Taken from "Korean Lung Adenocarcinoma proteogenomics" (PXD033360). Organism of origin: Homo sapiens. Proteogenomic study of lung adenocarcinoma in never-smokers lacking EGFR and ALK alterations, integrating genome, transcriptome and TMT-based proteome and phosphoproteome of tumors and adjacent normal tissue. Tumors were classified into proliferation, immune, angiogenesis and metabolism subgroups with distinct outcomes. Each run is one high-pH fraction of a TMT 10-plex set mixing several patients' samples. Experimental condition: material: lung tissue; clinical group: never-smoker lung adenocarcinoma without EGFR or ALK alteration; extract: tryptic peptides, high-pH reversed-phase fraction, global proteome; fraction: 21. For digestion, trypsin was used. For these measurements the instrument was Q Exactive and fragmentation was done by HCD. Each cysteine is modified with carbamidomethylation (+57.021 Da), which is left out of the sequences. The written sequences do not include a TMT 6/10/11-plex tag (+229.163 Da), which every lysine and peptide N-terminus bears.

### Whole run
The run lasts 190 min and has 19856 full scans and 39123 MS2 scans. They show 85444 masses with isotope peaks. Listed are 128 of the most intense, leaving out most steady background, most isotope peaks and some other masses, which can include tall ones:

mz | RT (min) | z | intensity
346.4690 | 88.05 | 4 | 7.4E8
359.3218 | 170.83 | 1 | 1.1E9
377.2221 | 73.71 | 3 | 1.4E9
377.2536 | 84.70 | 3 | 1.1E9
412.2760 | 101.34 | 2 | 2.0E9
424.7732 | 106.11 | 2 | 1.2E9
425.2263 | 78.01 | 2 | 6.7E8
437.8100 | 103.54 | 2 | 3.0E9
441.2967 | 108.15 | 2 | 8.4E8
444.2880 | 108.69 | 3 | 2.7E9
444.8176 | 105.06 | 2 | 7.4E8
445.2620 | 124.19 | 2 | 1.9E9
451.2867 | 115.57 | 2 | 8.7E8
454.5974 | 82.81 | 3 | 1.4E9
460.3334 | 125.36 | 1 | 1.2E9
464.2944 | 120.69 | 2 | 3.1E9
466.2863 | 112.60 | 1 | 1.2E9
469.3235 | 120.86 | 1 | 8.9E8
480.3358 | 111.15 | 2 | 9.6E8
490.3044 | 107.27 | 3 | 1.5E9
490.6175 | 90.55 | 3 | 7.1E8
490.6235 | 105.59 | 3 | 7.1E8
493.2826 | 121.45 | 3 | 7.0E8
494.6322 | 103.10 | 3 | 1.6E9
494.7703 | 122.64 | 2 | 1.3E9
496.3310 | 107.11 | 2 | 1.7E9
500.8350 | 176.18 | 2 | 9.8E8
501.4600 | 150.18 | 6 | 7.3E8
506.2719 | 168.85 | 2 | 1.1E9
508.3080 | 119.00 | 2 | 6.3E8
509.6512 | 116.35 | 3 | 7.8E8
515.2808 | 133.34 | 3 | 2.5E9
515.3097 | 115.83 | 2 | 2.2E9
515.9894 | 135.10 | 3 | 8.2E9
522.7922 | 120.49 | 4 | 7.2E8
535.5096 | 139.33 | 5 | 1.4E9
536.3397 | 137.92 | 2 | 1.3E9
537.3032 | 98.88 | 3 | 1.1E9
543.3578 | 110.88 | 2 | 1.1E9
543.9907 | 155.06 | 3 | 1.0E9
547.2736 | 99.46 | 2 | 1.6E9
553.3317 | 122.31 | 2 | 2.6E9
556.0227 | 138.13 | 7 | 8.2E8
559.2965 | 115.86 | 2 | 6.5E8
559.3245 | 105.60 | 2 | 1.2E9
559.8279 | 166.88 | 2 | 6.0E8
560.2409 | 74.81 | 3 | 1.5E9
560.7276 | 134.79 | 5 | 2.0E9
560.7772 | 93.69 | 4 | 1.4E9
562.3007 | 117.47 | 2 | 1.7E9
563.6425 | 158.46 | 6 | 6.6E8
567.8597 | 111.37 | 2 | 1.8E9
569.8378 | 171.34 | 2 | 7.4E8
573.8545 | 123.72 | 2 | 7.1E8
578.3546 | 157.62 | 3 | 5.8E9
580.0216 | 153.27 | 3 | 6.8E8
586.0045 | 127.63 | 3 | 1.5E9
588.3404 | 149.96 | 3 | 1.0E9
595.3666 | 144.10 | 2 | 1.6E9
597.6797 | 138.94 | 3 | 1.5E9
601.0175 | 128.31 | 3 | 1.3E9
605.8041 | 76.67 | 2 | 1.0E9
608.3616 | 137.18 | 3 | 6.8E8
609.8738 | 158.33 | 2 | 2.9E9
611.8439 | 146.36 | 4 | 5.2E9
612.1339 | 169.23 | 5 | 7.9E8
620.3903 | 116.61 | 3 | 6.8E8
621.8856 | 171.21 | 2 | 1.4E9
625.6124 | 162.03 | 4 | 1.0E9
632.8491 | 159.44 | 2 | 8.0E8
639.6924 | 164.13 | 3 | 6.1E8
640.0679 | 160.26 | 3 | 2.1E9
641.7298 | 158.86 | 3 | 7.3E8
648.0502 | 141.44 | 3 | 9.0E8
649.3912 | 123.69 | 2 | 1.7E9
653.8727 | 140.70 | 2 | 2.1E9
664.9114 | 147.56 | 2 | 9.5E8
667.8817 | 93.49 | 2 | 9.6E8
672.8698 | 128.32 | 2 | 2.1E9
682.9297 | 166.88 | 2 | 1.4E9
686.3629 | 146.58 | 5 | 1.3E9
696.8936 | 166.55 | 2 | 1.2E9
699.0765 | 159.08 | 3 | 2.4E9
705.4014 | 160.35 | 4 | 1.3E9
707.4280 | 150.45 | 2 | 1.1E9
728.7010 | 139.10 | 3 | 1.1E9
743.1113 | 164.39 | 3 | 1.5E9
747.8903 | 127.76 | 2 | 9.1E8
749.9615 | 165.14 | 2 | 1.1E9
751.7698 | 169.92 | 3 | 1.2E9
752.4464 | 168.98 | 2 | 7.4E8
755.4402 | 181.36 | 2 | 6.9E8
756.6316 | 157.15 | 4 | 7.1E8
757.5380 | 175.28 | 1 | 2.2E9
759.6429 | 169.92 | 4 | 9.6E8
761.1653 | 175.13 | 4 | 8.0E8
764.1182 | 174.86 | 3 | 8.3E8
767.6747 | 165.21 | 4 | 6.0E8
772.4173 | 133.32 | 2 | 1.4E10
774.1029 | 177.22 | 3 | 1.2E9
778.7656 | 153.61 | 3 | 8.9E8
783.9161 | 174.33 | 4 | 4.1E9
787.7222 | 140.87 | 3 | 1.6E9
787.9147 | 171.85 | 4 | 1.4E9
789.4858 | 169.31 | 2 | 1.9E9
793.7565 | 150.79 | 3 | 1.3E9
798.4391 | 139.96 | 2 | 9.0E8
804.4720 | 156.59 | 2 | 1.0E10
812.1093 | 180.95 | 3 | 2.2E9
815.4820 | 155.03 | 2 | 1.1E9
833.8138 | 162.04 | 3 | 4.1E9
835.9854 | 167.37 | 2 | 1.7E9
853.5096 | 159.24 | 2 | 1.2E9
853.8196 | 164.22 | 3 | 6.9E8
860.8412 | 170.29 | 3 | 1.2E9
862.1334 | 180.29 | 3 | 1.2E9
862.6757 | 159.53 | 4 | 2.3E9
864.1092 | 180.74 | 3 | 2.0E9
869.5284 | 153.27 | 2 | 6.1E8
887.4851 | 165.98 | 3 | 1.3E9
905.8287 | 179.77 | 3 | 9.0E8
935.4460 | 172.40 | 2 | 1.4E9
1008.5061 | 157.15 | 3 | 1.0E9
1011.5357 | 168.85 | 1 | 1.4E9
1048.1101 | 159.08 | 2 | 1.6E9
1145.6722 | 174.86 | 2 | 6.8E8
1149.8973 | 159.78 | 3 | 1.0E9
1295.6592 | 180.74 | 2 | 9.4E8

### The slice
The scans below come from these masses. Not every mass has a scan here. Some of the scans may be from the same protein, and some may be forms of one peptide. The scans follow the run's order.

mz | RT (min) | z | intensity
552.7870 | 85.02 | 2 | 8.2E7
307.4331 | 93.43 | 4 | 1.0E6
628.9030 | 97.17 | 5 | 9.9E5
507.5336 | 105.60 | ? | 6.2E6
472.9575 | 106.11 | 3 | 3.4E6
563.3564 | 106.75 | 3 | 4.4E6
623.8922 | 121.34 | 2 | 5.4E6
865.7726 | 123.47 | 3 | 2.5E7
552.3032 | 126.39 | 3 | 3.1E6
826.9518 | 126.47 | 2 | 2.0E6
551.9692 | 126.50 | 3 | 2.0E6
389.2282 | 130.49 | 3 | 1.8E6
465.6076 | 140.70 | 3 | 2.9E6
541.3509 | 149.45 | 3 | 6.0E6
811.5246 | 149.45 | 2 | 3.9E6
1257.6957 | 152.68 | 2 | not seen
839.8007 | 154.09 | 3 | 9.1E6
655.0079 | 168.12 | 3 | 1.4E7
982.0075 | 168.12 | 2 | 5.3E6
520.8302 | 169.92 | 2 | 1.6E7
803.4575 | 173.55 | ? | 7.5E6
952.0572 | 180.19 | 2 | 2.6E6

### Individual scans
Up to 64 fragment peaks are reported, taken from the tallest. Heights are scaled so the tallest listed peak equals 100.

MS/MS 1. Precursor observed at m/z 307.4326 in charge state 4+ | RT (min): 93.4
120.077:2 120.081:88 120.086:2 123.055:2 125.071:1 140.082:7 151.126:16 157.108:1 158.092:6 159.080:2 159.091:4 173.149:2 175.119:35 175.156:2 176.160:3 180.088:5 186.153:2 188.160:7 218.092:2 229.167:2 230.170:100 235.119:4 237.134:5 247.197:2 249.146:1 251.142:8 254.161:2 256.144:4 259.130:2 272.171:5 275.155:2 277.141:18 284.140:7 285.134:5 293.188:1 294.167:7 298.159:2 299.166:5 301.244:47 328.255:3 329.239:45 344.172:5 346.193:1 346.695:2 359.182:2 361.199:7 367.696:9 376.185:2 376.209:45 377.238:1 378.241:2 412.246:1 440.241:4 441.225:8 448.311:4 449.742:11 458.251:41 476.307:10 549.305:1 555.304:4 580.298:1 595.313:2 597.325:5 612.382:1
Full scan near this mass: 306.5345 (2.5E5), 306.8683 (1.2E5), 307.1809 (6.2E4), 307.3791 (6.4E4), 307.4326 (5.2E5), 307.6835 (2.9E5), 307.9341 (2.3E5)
Best candidate: VFHRPWR (confidence 0.98)
From: Lymphocyte antigen 75 (LY75, O60449)
Interpreted peaks:
120.077 2 ?
120.081 88 immonium F
120.086 2 ?
123.055 2 ?
125.071 1 ?
140.082 7 ?
151.126 16 ?
157.108 1 y1-H2O+
158.092 6 y1-NH3+
159.080 2 ?
159.091 4 immonium W
173.149 2 ?
175.119 35 y1+
175.156 2 ?
176.160 3 ?
180.088 5 ?
186.153 2 ?
188.160 7 ?
218.092 2 ?
229.167 2 ?
230.170 100 tag ion
235.119 4 ?
237.134 5 ?
247.197 2 ?
249.146 1 ?
251.142 8 y5+++
254.161 2 internal RP
256.144 4 internal PW-CO
259.130 2 ?
272.171 5 ?
275.155 2 ?
277.141 18 ?
284.140 7 internal PW
285.134 5 internal FH
293.188 1 ?
294.167 7 internal HR
298.159 2 ?
299.166 5 y4-NH3++
301.244 47 a1+
328.255 3 ?
329.239 45 b1+
344.172 5 y2-NH3+
346.193 1 ?
346.695 2 ?
359.182 2 ?
361.199 7 y2+
367.696 9 y5-NH3++
376.185 2 ?
376.209 45 y5++
377.238 1 ?
378.241 2 ?
412.246 1 ?
440.241 4 y3-H2O+
441.225 8 y3-NH3+
448.311 4 a2+
449.742 11 y6++
458.251 41 y3+
476.307 10 b2+
549.305 1 ?
555.304 4 ?
580.298 1 ?
595.313 2 ?
597.325 5 y4-NH3+
612.382 1 ?

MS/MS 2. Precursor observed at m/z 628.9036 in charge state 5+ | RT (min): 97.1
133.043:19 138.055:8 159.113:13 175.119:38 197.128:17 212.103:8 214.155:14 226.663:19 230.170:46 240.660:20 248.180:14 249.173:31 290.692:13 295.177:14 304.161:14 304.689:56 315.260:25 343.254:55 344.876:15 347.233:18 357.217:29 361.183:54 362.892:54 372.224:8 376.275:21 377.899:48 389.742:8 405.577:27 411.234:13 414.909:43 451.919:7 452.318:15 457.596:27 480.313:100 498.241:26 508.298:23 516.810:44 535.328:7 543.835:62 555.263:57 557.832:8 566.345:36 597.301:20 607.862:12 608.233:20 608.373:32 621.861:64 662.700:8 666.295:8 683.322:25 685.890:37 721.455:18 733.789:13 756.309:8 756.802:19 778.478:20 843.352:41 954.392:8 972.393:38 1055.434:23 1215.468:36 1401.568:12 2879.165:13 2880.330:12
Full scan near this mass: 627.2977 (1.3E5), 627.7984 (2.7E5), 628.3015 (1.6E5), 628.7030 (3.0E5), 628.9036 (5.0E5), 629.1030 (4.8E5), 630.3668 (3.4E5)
Best candidate: IHQIGPGM[+15.9949]VQQIQSVCM[+15.9949]ECQGHGER (confidence 0.90)
From: DnaJ homolog subfamily A member 1 (DNAJA1, P31689)
Interpreted peaks:
133.043 19 immonium C(cam)
138.055 8 ?
159.113 13 ?
175.119 38 y1+
197.128 17 ?
212.103 8 internal GPG
214.155 14 ?
226.663 19 ?
230.170 46 tag ion
240.660 20 b2++
248.180 14 ?
249.173 31 ?
290.692 13 ?
295.177 14 ?
304.161 14 y2+
304.689 56 b3++
315.260 25 a1+
343.254 55 b1+
344.876 15 ?
347.233 18 ?
357.217 29 ?
361.183 54 y3+
362.892 54 ?
372.224 8 ?
376.275 21 ?
377.899 48 ?
389.742 8 b5++
405.577 27 ?
411.234 13 ?
414.909 43 ?
451.919 7 ?
452.318 15 a2+
457.596 27 ?
480.313 100 b2+
498.241 26 y4+
508.298 23 ?
516.810 44 ?
535.328 7 ?
543.835 62 ?
555.263 57 y5+
557.832 8 ?
566.345 36 ?
597.301 20 ?
607.862 12 ?
608.233 20 ?
608.373 32 b3+
621.861 64 ?
662.700 8 ?
666.295 8 y6-NH3+
683.322 25 y6+
685.890 37 ?
721.455 18 b4+
733.789 13 ?
756.309 8 ?
756.802 19 ?
778.478 20 b5+
843.352 41 y7+
954.392 8 y8-H2O+
972.393 38 y8+
1055.434 23 y9-CH4SO+
1215.468 36 y10-CH4SO+
1401.568 12 y12-CH4SO+
2879.165 13 ?
2880.330 12 ?

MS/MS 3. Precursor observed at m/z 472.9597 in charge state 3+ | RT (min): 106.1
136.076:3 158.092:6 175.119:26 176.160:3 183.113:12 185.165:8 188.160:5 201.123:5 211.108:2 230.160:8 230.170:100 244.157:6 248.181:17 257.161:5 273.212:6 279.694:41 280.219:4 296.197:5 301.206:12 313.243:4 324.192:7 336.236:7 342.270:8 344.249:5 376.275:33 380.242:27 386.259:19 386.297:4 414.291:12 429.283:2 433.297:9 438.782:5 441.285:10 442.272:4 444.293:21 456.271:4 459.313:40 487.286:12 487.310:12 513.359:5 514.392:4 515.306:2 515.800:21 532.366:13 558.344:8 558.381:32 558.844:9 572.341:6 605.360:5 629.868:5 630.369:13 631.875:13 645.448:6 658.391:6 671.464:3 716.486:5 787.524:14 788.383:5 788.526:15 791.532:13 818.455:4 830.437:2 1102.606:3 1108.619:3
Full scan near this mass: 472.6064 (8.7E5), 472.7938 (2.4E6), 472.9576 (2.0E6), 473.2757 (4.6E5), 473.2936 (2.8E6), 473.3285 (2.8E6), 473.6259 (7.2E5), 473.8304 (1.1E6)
Best candidate: KGDVDGLVR (confidence 0.90)
From: Nesprin-2 (SYNE2, Q8WXH0)
Interpreted peaks:
136.076 3 ?
158.092 6 y1-NH3+
175.119 26 y1+
176.160 3 ?
183.113 12 ?
185.165 8 ?
188.160 5 ?
201.123 5 ?
211.108 2 ?
230.160 8 ?
230.170 100 tag ion
244.157 6 ?
248.181 17 ?
257.161 5 y2-NH3+
273.212 6 ?
279.694 41 ?
280.219 4 ?
296.197 5 ?
301.206 12 ?
313.243 4 ?
324.192 7 ?
336.236 7 ?
342.270 8 ?
344.249 5 ?
376.275 33 ?
380.242 27 b3++
386.259 19 ?
386.297 4 ?
414.291 12 ?
429.283 2 ?
433.297 9 ?
438.782 5 ?
441.285 10 ?
442.272 4 ?
444.293 21 y4+
456.271 4 ?
459.313 40 ?
487.286 12 b5++
487.310 12 ?
513.359 5 ?
514.392 4 ?
515.306 2 ?
515.800 21 b6++
532.366 13 ?
558.344 8 ?
558.381 32 ?
558.844 9 ?
572.341 6 b7++
605.360 5 ?
629.868 5 ?
630.369 13 ?
631.875 13 ?
645.448 6 ?
658.391 6 y6+
671.464 3 ?
716.486 5 ?
787.524 14 ?
788.383 5 ?
788.526 15 ?
791.532 13 ?
818.455 4 ?
830.437 2 y8+
1102.606 3 ?
1108.619 3 ?

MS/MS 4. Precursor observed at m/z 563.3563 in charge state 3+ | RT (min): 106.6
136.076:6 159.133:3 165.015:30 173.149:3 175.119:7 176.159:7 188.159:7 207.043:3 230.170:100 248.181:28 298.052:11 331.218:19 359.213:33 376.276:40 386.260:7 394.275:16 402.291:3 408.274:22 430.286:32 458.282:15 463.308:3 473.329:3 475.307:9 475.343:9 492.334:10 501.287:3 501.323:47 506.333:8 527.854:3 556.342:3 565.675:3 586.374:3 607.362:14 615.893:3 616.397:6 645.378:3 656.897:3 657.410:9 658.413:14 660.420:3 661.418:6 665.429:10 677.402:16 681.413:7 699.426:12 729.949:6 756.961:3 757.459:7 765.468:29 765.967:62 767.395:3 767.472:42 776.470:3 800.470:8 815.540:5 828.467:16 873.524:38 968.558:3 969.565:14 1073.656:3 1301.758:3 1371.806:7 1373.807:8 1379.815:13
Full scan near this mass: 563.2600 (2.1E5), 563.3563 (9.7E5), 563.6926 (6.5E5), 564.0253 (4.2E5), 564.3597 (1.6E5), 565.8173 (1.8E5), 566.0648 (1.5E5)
Best candidate: EVKPVDSVK (confidence 0.99)
From: Lymphocyte antigen 75 (LY75, O60449)
Interpreted peaks:
136.076 6 ?
159.133 3 ?
165.015 30 ?
173.149 3 ?
175.119 7 ?
176.159 7 ?
188.159 7 ?
207.043 3 ?
230.170 100 tag ion
248.181 28 ?
298.052 11 ?
331.218 19 a1+
359.213 33 b1+
376.276 40 y1+
386.260 7 ?
394.275 16 ?
402.291 3 ?
408.274 22 b3++
430.286 32 a2+
458.282 15 b2+
463.308 3 ?
473.329 3 ?
475.307 9 ?
475.343 9 y2+
492.334 10 ?
501.287 3 ?
501.323 47 ?
506.333 8 b5++
527.854 3 ?
556.342 3 ?
565.675 3 ?
586.374 3 ?
607.362 14 b7++
615.893 3 y7++
616.397 6 ?
645.378 3 ?
656.897 3 b8++
657.410 9 ?
658.413 14 ?
660.420 3 ?
661.418 6 ?
665.429 10 y8++
677.402 16 y4+
681.413 7 ?
699.426 12 ?
729.949 6 ?
756.961 3 ?
757.459 7 ?
765.468 29 ?
765.967 62 ?
767.395 3 ?
767.472 42 ?
776.470 3 y5+
800.470 8 ?
815.540 5 b3+
828.467 16 ?
873.524 38 y6+
968.558 3 ?
969.565 14 ?
1073.656 3 ?
1301.758 3 ?
1371.806 7 ?
1373.807 8 ?
1379.815 13 ?

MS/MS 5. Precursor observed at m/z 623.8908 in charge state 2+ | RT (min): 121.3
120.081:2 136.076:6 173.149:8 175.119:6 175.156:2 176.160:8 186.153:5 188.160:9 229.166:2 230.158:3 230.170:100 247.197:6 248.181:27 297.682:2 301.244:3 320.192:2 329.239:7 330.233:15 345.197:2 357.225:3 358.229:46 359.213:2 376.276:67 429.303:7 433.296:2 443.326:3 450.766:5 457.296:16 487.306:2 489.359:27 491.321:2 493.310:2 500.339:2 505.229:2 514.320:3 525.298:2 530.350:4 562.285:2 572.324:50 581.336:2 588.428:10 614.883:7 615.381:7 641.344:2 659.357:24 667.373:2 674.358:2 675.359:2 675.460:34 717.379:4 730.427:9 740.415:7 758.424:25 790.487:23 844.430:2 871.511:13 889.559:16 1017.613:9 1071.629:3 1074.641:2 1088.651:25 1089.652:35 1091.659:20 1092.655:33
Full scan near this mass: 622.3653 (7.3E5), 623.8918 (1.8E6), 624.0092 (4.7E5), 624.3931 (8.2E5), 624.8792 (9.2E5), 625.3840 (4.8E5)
Best candidate: QVDSVLK (confidence 0.99)
From: Nesprin-2 (SYNE2, Q8WXH0) (or a close relative)
Interpreted peaks:
120.081 2 ?
136.076 6 ?
173.149 8 ?
175.119 6 ?
175.156 2 ?
176.160 8 ?
186.153 5 ?
188.160 9 ?
229.166 2 ?
230.158 3 ?
230.170 100 tag ion
247.197 6 ?
248.181 27 ?
297.682 2 ?
301.244 3 ?
320.192 2 ?
329.239 7 ?
330.233 15 a1+
345.197 2 ?
357.225 3 ?
358.229 46 b1+
359.213 2 ?
376.276 67 y1+
429.303 7 a2+
433.296 2 ?
443.326 3 ?
450.766 5 ?
457.296 16 b2+
487.306 2 ?
489.359 27 y2+
491.321 2 ?
493.310 2 ?
500.339 2 ?
505.229 2 ?
514.320 3 ?
525.298 2 ?
530.350 4 ?
562.285 2 ?
572.324 50 b3+
581.336 2 ?
588.428 10 y3+
614.883 7 precursor-H2O++
615.381 7 precursor-NH3++
641.344 2 b4-H2O+
659.357 24 b4+
667.373 2 ?
674.358 2 ?
675.359 2 ?
675.460 34 y4+
717.379 4 ?
730.427 9 a5+
740.415 7 b5-H2O+
758.424 25 b5+
790.487 23 y5+
844.430 2 ?
871.511 13 b6+
889.559 16 y6+
1017.613 9 ?
1071.629 3 ?
1074.641 2 ?
1088.651 25 ?
1089.652 35 ?
1091.659 20 ?
1092.655 33 ?

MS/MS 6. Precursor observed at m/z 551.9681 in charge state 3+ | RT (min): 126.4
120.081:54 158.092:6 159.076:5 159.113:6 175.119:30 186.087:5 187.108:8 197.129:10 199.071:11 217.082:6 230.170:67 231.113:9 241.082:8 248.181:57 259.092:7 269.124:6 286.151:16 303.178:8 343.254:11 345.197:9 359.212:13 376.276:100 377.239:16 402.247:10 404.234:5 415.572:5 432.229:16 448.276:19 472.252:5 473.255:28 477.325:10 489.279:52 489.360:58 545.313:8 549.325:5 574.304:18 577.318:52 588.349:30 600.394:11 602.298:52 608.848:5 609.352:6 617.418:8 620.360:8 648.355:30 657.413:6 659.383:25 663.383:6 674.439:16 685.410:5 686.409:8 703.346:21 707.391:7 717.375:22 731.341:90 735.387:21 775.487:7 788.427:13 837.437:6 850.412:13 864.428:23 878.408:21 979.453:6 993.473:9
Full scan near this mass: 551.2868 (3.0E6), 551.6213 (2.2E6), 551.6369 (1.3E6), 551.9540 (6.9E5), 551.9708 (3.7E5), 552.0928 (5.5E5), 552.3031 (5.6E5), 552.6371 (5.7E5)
Best candidate: ENEEFTGQLK as its M+1 isotope (confidence 0.99)
From: Nesprin-2 (SYNE2, Q8WXH0)
Interpreted peaks:
120.081 54 immonium F
158.092 6 ?
159.076 5 ?
159.113 6 ?
175.119 30 ?
186.087 5 ?
187.108 8 ?
197.129 10 ?
199.071 11 ?
217.082 6 ?
230.170 67 tag ion
231.113 9 ?
241.082 8 ?
248.181 57 ?
259.092 7 ?
269.124 6 ?
286.151 16 ?
303.178 8 ?
343.254 11 ?
345.197 9 ?
359.212 13 b1+
376.276 100 y1+
377.239 16 ?
402.247 10 ?
404.234 5 ?
415.572 5 ?
432.229 16 ?
448.276 19 ?
472.252 5 ?
473.255 28 b2+
477.325 10 ?
489.279 52 ?
489.360 58 y2+
545.313 8 ?
549.325 5 ?
574.304 18 a3+
577.318 52 ?
588.349 30 ?
600.394 11 y3-NH3+
602.298 52 b3+
608.848 5 ?
609.352 6 ?
617.418 8 y3+
620.360 8 ?
648.355 30 ?
657.413 6 y4-NH3+
659.383 25 ?
663.383 6 ?
674.439 16 y4+
685.410 5 ?
686.409 8 ?
703.346 21 a4+
707.391 7 ?
717.375 22 ?
731.341 90 b4+
735.387 21 ?
775.487 7 y5+
788.427 13 ?
837.437 6 ?
850.412 13 a5+
864.428 23 ?
878.408 21 b5+
979.453 6 b6+
993.473 9 ?

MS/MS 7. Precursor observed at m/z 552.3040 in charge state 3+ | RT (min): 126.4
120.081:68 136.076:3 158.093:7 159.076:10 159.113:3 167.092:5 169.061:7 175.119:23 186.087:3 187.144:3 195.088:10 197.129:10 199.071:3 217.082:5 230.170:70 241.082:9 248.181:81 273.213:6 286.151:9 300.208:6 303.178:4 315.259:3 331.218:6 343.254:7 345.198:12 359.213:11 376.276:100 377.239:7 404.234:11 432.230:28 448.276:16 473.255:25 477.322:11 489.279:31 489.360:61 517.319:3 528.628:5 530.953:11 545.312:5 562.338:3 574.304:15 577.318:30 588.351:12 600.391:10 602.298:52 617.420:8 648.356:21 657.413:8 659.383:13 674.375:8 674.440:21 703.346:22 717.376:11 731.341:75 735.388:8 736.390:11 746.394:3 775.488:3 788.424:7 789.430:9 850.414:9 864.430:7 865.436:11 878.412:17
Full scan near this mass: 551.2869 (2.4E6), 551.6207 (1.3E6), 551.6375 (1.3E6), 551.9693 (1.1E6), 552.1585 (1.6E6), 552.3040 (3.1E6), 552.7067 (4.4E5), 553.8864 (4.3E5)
Best candidate: ENEEFTGQLK as its M+2 isotope (confidence 0.99)
From: Nesprin-2 (SYNE2, Q8WXH0)
Interpreted peaks:
120.081 68 immonium F
136.076 3 ?
158.093 7 internal GQ-CO
159.076 10 internal TG
159.113 3 ?
167.092 5 ?
169.061 7 ?
175.119 23 ?
186.087 3 internal GQ
187.144 3 ?
195.088 10 ?
197.129 10 ?
199.071 3 ?
217.082 5 ?
230.170 70 tag ion
241.082 9 ?
248.181 81 ?
273.213 6 ?
286.151 9 ?
300.208 6 ?
303.178 4 ?
315.259 3 ?
331.218 6 a1+
343.254 7 ?
345.198 12 ?
359.213 11 b1+
376.276 100 y1+
377.239 7 ?
404.234 11 ?
432.230 28 y9+++
448.276 16 ?
473.255 25 b2+
477.322 11 ?
489.279 31 ?
489.360 61 y2+
517.319 3 ?
528.628 5 ?
530.953 11 ?
545.312 5 ?
562.338 3 ?
574.304 15 a3+
577.318 30 ?
588.351 12 ?
600.391 10 y3-NH3+
602.298 52 b3+
617.420 8 y3+
648.356 21 ?
657.413 8 y4-NH3+
659.383 13 ?
674.375 8 ?
674.440 21 y4+
703.346 22 a4+
717.376 11 ?
731.341 75 b4+
735.388 8 ?
736.390 11 ?
746.394 3 ?
775.488 3 y5+
788.424 7 ?
789.430 9 ?
850.414 9 a5+
864.430 7 ?
865.436 11 ?
878.412 17 b5+

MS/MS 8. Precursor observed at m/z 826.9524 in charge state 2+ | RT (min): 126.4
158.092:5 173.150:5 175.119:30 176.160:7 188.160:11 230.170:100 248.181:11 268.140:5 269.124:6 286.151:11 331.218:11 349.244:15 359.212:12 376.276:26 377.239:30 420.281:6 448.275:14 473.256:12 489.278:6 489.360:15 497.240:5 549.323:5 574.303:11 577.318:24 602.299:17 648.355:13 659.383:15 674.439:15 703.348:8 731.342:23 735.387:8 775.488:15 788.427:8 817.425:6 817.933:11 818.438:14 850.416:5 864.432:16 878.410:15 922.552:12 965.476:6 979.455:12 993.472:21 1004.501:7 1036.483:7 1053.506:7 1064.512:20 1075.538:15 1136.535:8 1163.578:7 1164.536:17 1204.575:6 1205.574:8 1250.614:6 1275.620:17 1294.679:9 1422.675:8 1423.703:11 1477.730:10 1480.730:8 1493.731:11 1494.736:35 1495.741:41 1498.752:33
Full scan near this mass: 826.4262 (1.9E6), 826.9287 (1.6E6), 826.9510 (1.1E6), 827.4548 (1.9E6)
Best candidate: ENEEFTGQLK (confidence 0.90)
From: Nesprin-2 (SYNE2, Q8WXH0)
Interpreted peaks:
158.092 5 ?
173.150 5 ?
175.119 30 ?
176.160 7 ?
188.160 11 ?
230.170 100 tag ion
248.181 11 ?
268.140 5 ?
269.124 6 ?
286.151 11 ?
331.218 11 a1+
349.244 15 ?
359.212 12 b1+
376.276 26 y1+
377.239 30 ?
420.281 6 ?
448.275 14 ?
473.256 12 b2+
489.278 6 ?
489.360 15 y2+
497.240 5 ?
549.323 5 ?
574.303 11 a3+
577.318 24 ?
602.299 17 b3+
648.355 13 ?
659.383 15 ?
674.439 15 y4+
703.348 8 a4+
731.342 23 b4+
735.387 8 ?
775.488 15 y5+
788.427 8 ?
817.425 6 ?
817.933 11 ?
818.438 14 precursor-NH3++
850.416 5 a5+
864.432 16 ?
878.410 15 b5+
922.552 12 y6+
965.476 6 ?
979.455 12 b6+
993.472 21 ?
1004.501 7 ?
1036.483 7 b7+
1053.506 7 ?
1064.512 20 ?
1075.538 15 ?
1136.535 8 a8+
1163.578 7 ?
1164.536 17 b8+
1204.575 6 ?
1205.574 8 ?
1250.614 6 ?
1275.620 17 ?
1294.679 9 y9+
1422.675 8 ?
1423.703 11 ?
1477.730 10 ?
1480.730 8 ?
1493.731 11 ?
1494.736 35 ?
1495.741 41 ?
1498.752 33 ?
Apparently also in the isolation window: FAEASEEAVSVQR (2+, m/z 826.43): 175.12 y1+, 448.28 b2+, 489.28 y4+, 577.32 b3+, 648.36 b4+, 659.38 y6+, 735.39 b5+, 788.43 y7+, 864.43 b6+, 993.47 b7+, 1004.50 y9+, 1064.51 b8+, 1075.54 y10+, 1163.58 b9+, 1204.58 y11+, 1250.61 b10+, 1275.62 y12+, 1477.73 b12+

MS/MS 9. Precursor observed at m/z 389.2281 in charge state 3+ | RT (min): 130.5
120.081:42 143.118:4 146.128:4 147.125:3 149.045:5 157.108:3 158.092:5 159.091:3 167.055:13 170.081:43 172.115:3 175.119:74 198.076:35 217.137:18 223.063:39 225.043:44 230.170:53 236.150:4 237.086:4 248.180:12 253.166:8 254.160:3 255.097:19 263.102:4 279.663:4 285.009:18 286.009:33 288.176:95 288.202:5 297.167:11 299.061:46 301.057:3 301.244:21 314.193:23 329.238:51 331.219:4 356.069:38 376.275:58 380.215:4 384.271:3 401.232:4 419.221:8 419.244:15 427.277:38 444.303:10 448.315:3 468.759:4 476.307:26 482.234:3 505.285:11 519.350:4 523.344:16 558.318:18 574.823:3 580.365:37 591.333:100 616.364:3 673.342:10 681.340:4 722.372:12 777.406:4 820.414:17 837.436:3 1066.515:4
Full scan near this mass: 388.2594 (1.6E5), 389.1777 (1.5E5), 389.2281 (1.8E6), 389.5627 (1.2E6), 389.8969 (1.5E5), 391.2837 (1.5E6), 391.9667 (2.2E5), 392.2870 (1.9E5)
Best candidate: VFDMIRR (confidence 0.99)
From: Eukaryotic initiation factor 4A-III (EIF4A3, P38919)
Interpreted peaks:
120.081 42 immonium F
143.118 4 ?
146.128 4 ?
147.125 3 ?
149.045 5 ?
157.108 3 y1-H2O+
158.092 5 y1-NH3+
159.091 3 ?
167.055 13 ?
170.081 43 ?
172.115 3 ?
175.119 74 y1+
198.076 35 ?
217.137 18 ?
223.063 39 ?
225.043 44 ?
230.170 53 tag ion
236.150 4 ?
237.086 4 ?
248.180 12 ?
253.166 8 ?
254.160 3 ?
255.097 19 ?
263.102 4 internal FD
279.663 4 y4-NH3++
285.009 18 ?
286.009 33 ?
288.176 95 y4++
288.202 5 ?
297.167 11 ?
299.061 46 ?
301.057 3 ?
301.244 21 a1+
314.193 23 y2-NH3+
329.238 51 b1+
331.219 4 y2+
356.069 38 ?
376.275 58 ?
380.215 4 ?
384.271 3 ?
401.232 4 internal MIR
419.221 8 y6++
419.244 15 ?
427.277 38 y3-NH3+
444.303 10 y3+
448.315 3 a2+
468.759 4 ?
476.307 26 b2+
482.234 3 ?
505.285 11 ?
519.350 4 ?
523.344 16 ?
558.318 18 y4-NH3+
574.823 3 ?
580.365 37 ?
591.333 100 b3+
616.364 3 ?
673.342 10 y5-NH3+
681.340 4 ?
722.372 12 b4+
777.406 4 ?
820.414 17 y6-NH3+
837.436 3 y6+
1066.515 4 ?

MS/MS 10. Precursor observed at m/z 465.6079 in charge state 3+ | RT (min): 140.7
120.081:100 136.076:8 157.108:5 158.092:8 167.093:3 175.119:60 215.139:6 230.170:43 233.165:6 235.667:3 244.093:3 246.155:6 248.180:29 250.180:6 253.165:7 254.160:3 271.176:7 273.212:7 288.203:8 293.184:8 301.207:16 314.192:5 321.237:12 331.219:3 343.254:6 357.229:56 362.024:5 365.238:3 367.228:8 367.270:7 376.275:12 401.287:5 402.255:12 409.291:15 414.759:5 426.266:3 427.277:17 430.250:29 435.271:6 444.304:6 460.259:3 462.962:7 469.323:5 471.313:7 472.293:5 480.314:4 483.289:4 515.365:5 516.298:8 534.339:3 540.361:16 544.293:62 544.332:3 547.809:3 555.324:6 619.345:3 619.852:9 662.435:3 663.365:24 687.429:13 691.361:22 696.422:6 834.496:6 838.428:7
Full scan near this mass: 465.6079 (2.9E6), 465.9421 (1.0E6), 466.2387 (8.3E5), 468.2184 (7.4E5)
Best candidate: AENFFILRR (confidence 0.99)
From: Actin-related protein 2/3 complex subunit 4 (ARPC4, P59998)
Interpreted peaks:
120.081 100 immonium F
136.076 8 ?
157.108 5 y1-H2O+
158.092 8 y1-NH3+
167.093 3 ?
175.119 60 y1+
215.139 6 ?
230.170 43 tag ion
233.165 6 ?
235.667 3 ?
244.093 3 internal EN
246.155 6 ?
248.180 29 ?
250.180 6 ?
253.165 7 ?
254.160 3 ?
271.176 7 ?
273.212 7 a1+
288.203 8 ?
293.184 8 ?
301.207 16 b1+
314.192 5 y2-NH3+
321.237 12 ?
331.219 3 y2+
343.254 6 ?
357.229 56 ?
362.024 5 ?
365.238 3 ?
367.228 8 ?
367.270 7 ?
376.275 12 ?
401.287 5 ?
402.255 12 a2+
409.291 15 ?
414.759 5 ?
426.266 3 y6++
427.277 17 y3-NH3+
430.250 29 b2+
435.271 6 ?
444.304 6 y3+
460.259 3 ?
462.962 7 ?
469.323 5 ?
471.313 7 ?
472.293 5 ?
480.314 4 ?
483.289 4 y7++
515.365 5 ?
516.298 8 a3+
534.339 3 ?
540.361 16 y4-NH3+
544.293 62 b3+
544.332 3 ?
547.809 3 y8++
555.324 6 ?
619.345 3 ?
619.852 9 ?
662.435 3 ?
663.365 24 a4+
687.429 13 y5-NH3+
691.361 22 b4+
696.422 6 ?
834.496 6 y6-NH3+
838.428 7 b5+

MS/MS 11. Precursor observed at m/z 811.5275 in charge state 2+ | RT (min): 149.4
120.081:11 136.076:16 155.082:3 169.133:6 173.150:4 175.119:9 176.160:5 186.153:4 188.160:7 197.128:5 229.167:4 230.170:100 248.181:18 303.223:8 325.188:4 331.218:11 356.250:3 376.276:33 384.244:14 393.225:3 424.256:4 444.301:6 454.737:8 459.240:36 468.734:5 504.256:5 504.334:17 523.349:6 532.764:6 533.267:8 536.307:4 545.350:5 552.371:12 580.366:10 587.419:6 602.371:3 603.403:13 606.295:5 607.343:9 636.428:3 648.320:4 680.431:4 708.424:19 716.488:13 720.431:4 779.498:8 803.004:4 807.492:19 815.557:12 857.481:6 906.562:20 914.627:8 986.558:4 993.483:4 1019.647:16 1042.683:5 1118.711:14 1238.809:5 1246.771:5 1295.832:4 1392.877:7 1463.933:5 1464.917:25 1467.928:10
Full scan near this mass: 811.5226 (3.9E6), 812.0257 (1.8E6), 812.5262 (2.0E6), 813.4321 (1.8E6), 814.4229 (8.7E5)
Best candidate: PGPVQVVLVQK (confidence 0.99)
From: Atlastin-3 (ATL3, Q6DD88)
Interpreted peaks:
120.081 11 ?
136.076 16 ?
155.082 3 ?
169.133 6 ?
173.150 4 ?
175.119 9 ?
176.160 5 ?
186.153 4 ?
188.160 7 ?
197.128 5 ?
229.167 4 ?
230.170 100 tag ion
248.181 18 ?
303.223 8 ?
325.188 4 internal PVQ
331.218 11 ?
356.250 3 a2+
376.276 33 y1+
384.244 14 b2+
393.225 3 ?
424.256 4 internal PVQV
444.301 6 ?
454.737 8 ?
459.240 36 ?
468.734 5 ?
504.256 5 ?
504.334 17 y2+
523.349 6 ?
532.764 6 ?
533.267 8 ?
536.307 4 ?
545.350 5 ?
552.371 12 a4+
580.366 10 b4+
587.419 6 ?
602.371 3 ?
603.403 13 y3+
606.295 5 ?
607.343 9 ?
636.428 3 ?
648.320 4 ?
680.431 4 a5+
708.424 19 b5+
716.488 13 y4+
720.431 4 ?
779.498 8 a6+
803.004 4 precursor-NH3++
807.492 19 b6+
815.557 12 y5+
857.481 6 ?
906.562 20 b7+
914.627 8 y6+
986.558 4 ?
993.483 4 ?
1019.647 16 b8+
1042.683 5 y7+
1118.711 14 b9+
1238.809 5 y9+
1246.771 5 b10+
1295.832 4 y10+
1392.877 7 ?
1463.933 5 ?
1464.917 25 ?
1467.928 10 ?

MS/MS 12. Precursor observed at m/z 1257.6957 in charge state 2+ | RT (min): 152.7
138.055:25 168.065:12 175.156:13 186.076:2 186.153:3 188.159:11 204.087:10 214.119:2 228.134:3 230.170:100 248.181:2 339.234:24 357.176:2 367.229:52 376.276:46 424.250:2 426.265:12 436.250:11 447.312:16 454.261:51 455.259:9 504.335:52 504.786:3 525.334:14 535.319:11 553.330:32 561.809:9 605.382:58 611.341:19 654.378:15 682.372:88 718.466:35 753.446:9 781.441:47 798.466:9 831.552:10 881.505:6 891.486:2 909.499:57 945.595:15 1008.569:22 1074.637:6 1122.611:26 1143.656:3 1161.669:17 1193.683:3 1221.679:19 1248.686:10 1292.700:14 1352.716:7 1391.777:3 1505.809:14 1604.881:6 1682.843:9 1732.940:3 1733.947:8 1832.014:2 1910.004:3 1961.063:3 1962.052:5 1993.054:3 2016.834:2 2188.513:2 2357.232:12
Best candidate: HSVEVQVNVMSENILTGAK as its M+1 isotope (confidence 0.99)
From: Cytosolic acyl coenzyme A thioester hydrolase (ACOT7, O00154)
Interpreted peaks:
138.055 25 ?
168.065 12 ?
175.156 13 ?
186.076 2 ?
186.153 3 ?
188.159 11 ?
204.087 10 ?
214.119 2 internal VN
228.134 3 internal VQ
230.170 100 tag ion
248.181 2 ?
339.234 24 a1+
357.176 2 internal EVQ
367.229 52 b1+
376.276 46 y1+
424.250 2 ?
426.265 12 a2+
436.250 11 b2-H2O+
447.312 16 y2+
454.261 51 b2+
455.259 9 ?
504.335 52 y3+
504.786 3 ?
525.334 14 a3+
535.319 11 b3-H2O+
553.330 32 b3+
561.809 9 ?
605.382 58 y4+
611.341 19 b9++
654.378 15 a4+
682.372 88 b4+
718.466 35 y5+
753.446 9 a5+
781.441 47 b5+
798.466 9 ?
831.552 10 y6+
881.505 6 a6+
891.486 2 b6-H2O+
909.499 57 b6+
945.595 15 y7+
1008.569 22 b7+
1074.637 6 y8+
1122.611 26 b8+
1143.656 3 y9-H2O+
1161.669 17 y9+
1193.683 3 a9+
1221.679 19 b9+
1248.686 10 precursor-NH3++
1292.700 14 y10+
1352.716 7 b10+
1391.777 3 y11+
1505.809 14 y12+
1604.881 6 y13+
1682.843 9 b13+
1732.940 3 y14+
1733.947 8 y14+ iso1
1832.014 2 y15+
1910.004 3 ?
1961.063 3 y16+
1962.052 5 y16+ iso1
1993.054 3 ?
2016.834 2 ?
2188.513 2 ?
2357.232 12 ?

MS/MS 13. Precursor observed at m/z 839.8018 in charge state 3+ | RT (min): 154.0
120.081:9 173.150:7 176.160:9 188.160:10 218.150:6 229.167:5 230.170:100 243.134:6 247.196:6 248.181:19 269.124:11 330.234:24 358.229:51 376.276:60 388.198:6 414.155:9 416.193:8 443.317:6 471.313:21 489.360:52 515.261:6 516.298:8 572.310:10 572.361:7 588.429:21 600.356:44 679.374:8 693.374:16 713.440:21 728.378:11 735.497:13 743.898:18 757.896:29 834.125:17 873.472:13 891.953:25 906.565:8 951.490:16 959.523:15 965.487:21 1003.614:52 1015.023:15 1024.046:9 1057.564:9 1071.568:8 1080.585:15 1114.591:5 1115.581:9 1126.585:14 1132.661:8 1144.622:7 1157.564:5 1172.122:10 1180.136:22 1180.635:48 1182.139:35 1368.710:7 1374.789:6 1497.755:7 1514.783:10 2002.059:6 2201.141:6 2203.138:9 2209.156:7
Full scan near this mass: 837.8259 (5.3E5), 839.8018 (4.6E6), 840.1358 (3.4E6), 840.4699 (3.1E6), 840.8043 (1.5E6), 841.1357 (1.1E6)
Best candidate: QIEICNRLEEPGNFVLK (confidence 0.99)
From: Nesprin-2 (SYNE2, Q8WXH0)
Interpreted peaks:
120.081 9 immonium F
173.150 7 ?
176.160 9 ?
188.160 10 ?
218.150 6 ?
229.167 5 ?
230.170 100 tag ion
243.134 6 internal IE
247.196 6 ?
248.181 19 ?
269.124 11 internal PGN
330.234 24 a1+
358.229 51 b1+
376.276 60 y1+
388.198 6 ?
414.155 9 ?
416.193 8 internal PGNF
443.317 6 a2+
471.313 21 b2+
489.360 52 y2+
515.261 6 internal PGNFV
516.298 8 ?
572.310 10 b7++
572.361 7 a3+
588.429 21 y3+
600.356 44 b3+
679.374 8 ?
693.374 16 b9++
713.440 21 b4+
728.378 11 ?
735.497 13 y4+
743.898 18 ?
757.896 29 b10++
834.125 17 precursor-NH3+++
873.472 13 b5+
891.953 25 b13++
906.565 8 y6+
951.490 16 ?
959.523 15 y14++
965.487 21 b14++
1003.614 52 y7+
1015.023 15 b15++
1024.046 9 y15++
1057.564 9 ?
1071.568 8 b16++
1080.585 15 y16++
1114.591 5 ?
1115.581 9 ?
1126.585 14 b7-NH3+
1132.661 8 y8+
1144.622 7 ?
1157.564 5 ?
1172.122 10 ?
1180.136 22 ?
1180.635 48 ?
1182.139 35 ?
1368.710 7 b9-NH3+
1374.789 6 y10+
1497.755 7 b10-NH3+
1514.783 10 b10+
2002.059 6 ?
2201.141 6 ?
2203.138 9 ?
2209.156 7 ?

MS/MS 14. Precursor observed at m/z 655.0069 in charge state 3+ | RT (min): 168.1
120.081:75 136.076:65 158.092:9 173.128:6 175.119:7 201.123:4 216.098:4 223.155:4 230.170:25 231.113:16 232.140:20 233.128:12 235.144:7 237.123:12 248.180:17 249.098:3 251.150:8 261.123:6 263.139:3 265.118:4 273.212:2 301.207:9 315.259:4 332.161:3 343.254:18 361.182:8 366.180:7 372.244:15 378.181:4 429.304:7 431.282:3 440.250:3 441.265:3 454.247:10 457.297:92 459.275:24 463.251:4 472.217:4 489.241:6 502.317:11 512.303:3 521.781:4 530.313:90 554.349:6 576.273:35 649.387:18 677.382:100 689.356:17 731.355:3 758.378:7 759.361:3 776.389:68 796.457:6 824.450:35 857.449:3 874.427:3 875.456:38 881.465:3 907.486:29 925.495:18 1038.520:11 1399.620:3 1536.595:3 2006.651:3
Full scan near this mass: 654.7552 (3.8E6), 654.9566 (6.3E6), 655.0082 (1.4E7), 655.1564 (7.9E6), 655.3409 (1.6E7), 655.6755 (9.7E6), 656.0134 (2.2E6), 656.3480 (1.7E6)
Best candidate: AASAFFTYVSLSQEGR (confidence 0.99)
From: Cytosolic acyl coenzyme A thioester hydrolase (ACOT7, O00154)
Interpreted peaks:
120.081 75 immonium F
136.076 65 immonium Y
158.092 9 y1-NH3+
173.128 6 internal SL-CO
175.119 7 y1+
201.123 4 internal SL
216.098 4 internal SQ
223.155 4 ?
230.170 25 tag ion
231.113 16 ?
232.140 20 y2+
233.128 12 ?
235.144 7 internal YV-CO
237.123 12 internal TY-CO
248.180 17 ?
249.098 3 ?
251.150 8 ?
261.123 6 ?
263.139 3 internal YV
265.118 4 internal TY
273.212 2 a1+
301.207 9 b1+
315.259 4 ?
332.161 3 ?
343.254 18 ?
361.182 8 y3+
366.180 7 internal AFF
372.244 15 b2+
378.181 4 ?
429.304 7 ?
431.282 3 a3+
440.250 3 ?
441.265 3 b3-H2O+
454.247 10 ?
457.297 92 ?
459.275 24 b3+
463.251 4 internal YVSL
472.217 4 y4-NH3+
489.241 6 y4+
502.317 11 a4+
512.303 3 b4-H2O+
521.781 4 ?
530.313 90 b4+
554.349 6 ?
576.273 35 y5+
649.387 18 a5+
677.382 100 b5+
689.356 17 y6+
731.355 3 ?
758.378 7 y7-H2O+
759.361 3 y7-NH3+
776.389 68 y7+
796.457 6 a6+
824.450 35 b6+
857.449 3 y8-H2O+
874.427 3 ?
875.456 38 y8+
881.465 3 ?
907.486 29 b7-H2O+
925.495 18 b7+
1038.520 11 y9+
1399.620 3 ?
1536.595 3 ?
2006.651 3 ?

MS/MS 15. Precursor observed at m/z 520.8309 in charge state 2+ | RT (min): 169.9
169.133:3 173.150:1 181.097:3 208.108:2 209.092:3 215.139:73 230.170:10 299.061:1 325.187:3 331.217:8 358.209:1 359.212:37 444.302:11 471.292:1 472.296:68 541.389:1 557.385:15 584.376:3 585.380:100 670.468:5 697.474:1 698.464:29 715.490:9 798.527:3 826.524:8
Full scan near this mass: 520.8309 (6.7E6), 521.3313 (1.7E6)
Best candidate: ELLLQPV (confidence 0.95)
From: Actin-related protein 2/3 complex subunit 4 (ARPC4, P59998)
Interpreted peaks:
169.133 3 ?
173.150 1 ?
181.097 3 ?
208.108 2 ?
209.092 3 ?
215.139 73 y2+
230.170 10 tag ion
299.061 1 ?
325.187 3 y3-H2O+
331.217 8 a1+
358.209 1 ?
359.212 37 b1+
444.302 11 a2+
471.292 1 ?
472.296 68 b2+
541.389 1 ?
557.385 15 a3+
584.376 3 ?
585.380 100 b3+
670.468 5 a4+
697.474 1 ?
698.464 29 b4+
715.490 9 ?
798.527 3 a5+
826.524 8 b5+

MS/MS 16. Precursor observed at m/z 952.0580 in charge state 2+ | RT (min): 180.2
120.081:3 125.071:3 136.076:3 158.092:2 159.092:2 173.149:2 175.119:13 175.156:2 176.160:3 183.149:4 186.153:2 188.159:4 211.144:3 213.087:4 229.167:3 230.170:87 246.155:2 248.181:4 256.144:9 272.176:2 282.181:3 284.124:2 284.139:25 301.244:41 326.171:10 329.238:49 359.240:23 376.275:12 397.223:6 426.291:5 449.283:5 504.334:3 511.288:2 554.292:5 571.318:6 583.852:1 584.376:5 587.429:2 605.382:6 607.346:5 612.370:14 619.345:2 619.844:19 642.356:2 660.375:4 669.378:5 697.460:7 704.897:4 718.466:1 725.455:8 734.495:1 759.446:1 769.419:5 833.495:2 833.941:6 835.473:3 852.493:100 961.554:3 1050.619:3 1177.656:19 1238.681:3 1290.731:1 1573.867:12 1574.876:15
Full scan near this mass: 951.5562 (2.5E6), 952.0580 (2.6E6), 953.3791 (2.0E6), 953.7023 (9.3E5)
Best candidate: VPWIPLDPLAPDLAR as its M+1 isotope (confidence 0.99)
From: Bifunctional peptidase and (3S)-lysyl hydroxylase JMJD7 (JMJD7, P0C870)
Interpreted peaks:
120.081 3 ?
125.071 3 ?
136.076 3 ?
158.092 2 y1-NH3+
159.092 2 immonium W
173.149 2 ?
175.119 13 y1+
175.156 2 ?
176.160 3 ?
183.149 4 internal IP-CO
186.153 2 ?
188.159 4 ?
211.144 3 internal IP
213.087 4 internal DP
229.167 3 ?
230.170 87 tag ion
246.155 2 y2+
248.181 4 ?
256.144 9 internal PW-CO
272.176 2 ?
282.181 3 internal PLA
284.124 2 internal APD
284.139 25 internal PW
301.244 41 a1+
326.171 10 internal PLD
329.238 49 b1+
359.240 23 y3+
376.275 12 ?
397.223 6 internal PWI
426.291 5 b2+
449.283 5 ?
504.334 3 ?
511.288 2 ?
554.292 5 y5-NH3+
571.318 6 y5+
583.852 1 ?
584.376 5 a3+
587.429 2 ?
605.382 6 ?
607.346 5 internal PLDPLA
612.370 14 b3+
619.345 2 ?
619.844 19 ?
642.356 2 y6+
660.375 4 ?
669.378 5 ?
697.460 7 a4+
704.897 4 ?
718.466 1 ?
725.455 8 b4+
734.495 1 ?
759.446 1 ?
769.419 5 ?
833.495 2 ?
833.941 6 ?
835.473 3 y8-NH3+
852.493 100 y8+
961.554 3 ?
1050.619 3 b7+
1177.656 19 y11+
1238.681 3 ?
1290.731 1 y12+
1573.867 12 y14+
1574.876 15 y14+ iso1

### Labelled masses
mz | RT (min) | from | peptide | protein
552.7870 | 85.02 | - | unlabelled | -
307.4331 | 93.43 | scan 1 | VFHRPWR | LY75
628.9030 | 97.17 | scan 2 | IHQIGPGM[+15.9949]VQQIQSVCM[+15.9949]ECQGHGER | DNAJA1
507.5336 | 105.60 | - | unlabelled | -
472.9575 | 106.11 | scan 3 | KGDVDGLVR | SYNE2
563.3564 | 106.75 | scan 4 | EVKPVDSVK | LY75
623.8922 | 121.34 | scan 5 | QVDSVLK | SYNE2 (or a close relative)
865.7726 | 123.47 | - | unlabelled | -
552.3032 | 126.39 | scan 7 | ENEEFTGQLK as its M+2 isotope | SYNE2
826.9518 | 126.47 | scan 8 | ENEEFTGQLK | SYNE2
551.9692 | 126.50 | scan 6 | ENEEFTGQLK as its M+1 isotope | SYNE2
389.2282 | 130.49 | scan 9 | VFDMIRR | EIF4A3
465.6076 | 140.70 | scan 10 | AENFFILRR | ARPC4
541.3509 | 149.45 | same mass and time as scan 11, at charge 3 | PGPVQVVLVQK | ATL3
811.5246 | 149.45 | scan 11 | PGPVQVVLVQK | ATL3
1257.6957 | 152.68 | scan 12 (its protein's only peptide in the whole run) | HSVEVQVNVMSENILTGAK as its M+1 isotope | ACOT7 (rests on one peptide)
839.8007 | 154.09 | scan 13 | QIEICNRLEEPGNFVLK | SYNE2
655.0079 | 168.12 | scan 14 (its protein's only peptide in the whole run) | AASAFFTYVSLSQEGR | ACOT7 (rests on one peptide)
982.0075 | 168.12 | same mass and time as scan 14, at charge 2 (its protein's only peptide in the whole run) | AASAFFTYVSLSQEGR | ACOT7 (rests on one peptide)
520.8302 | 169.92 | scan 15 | ELLLQPV | ARPC4
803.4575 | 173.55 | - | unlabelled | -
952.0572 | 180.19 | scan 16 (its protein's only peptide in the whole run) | VPWIPLDPLAPDLAR as its M+1 isotope | JMJD7 (rests on one peptide)

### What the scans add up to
- Scans 1 and 4: 2 peptides of Lymphocyte antigen 75 (LY75, O60449). These scans cover residues 757-763 and 1230-1238 of its 1722 residues.
- Scans 3, 5, 6, 7, 8 and 13: 4 peptides of Nesprin-2 (SYNE2, Q8WXH0). These scans cover residues 725-734, 1271-1287, 1893-1899 and 5692-5700 of its 6885 residues. 1 of the peptides could also come from a close relative.
- Scans 10 and 15: 2 peptides of Actin-related protein 2/3 complex subunit 4 (ARPC4, P59998). These scans cover residues 45-51 and 98-106 of its 168 residues.
- Scans 12 and 14: 2 peptides of Cytosolic acyl coenzyme A thioester hydrolase (ACOT7, O00154). These scans cover residues 134-152 and 325-340 of its 380 residues.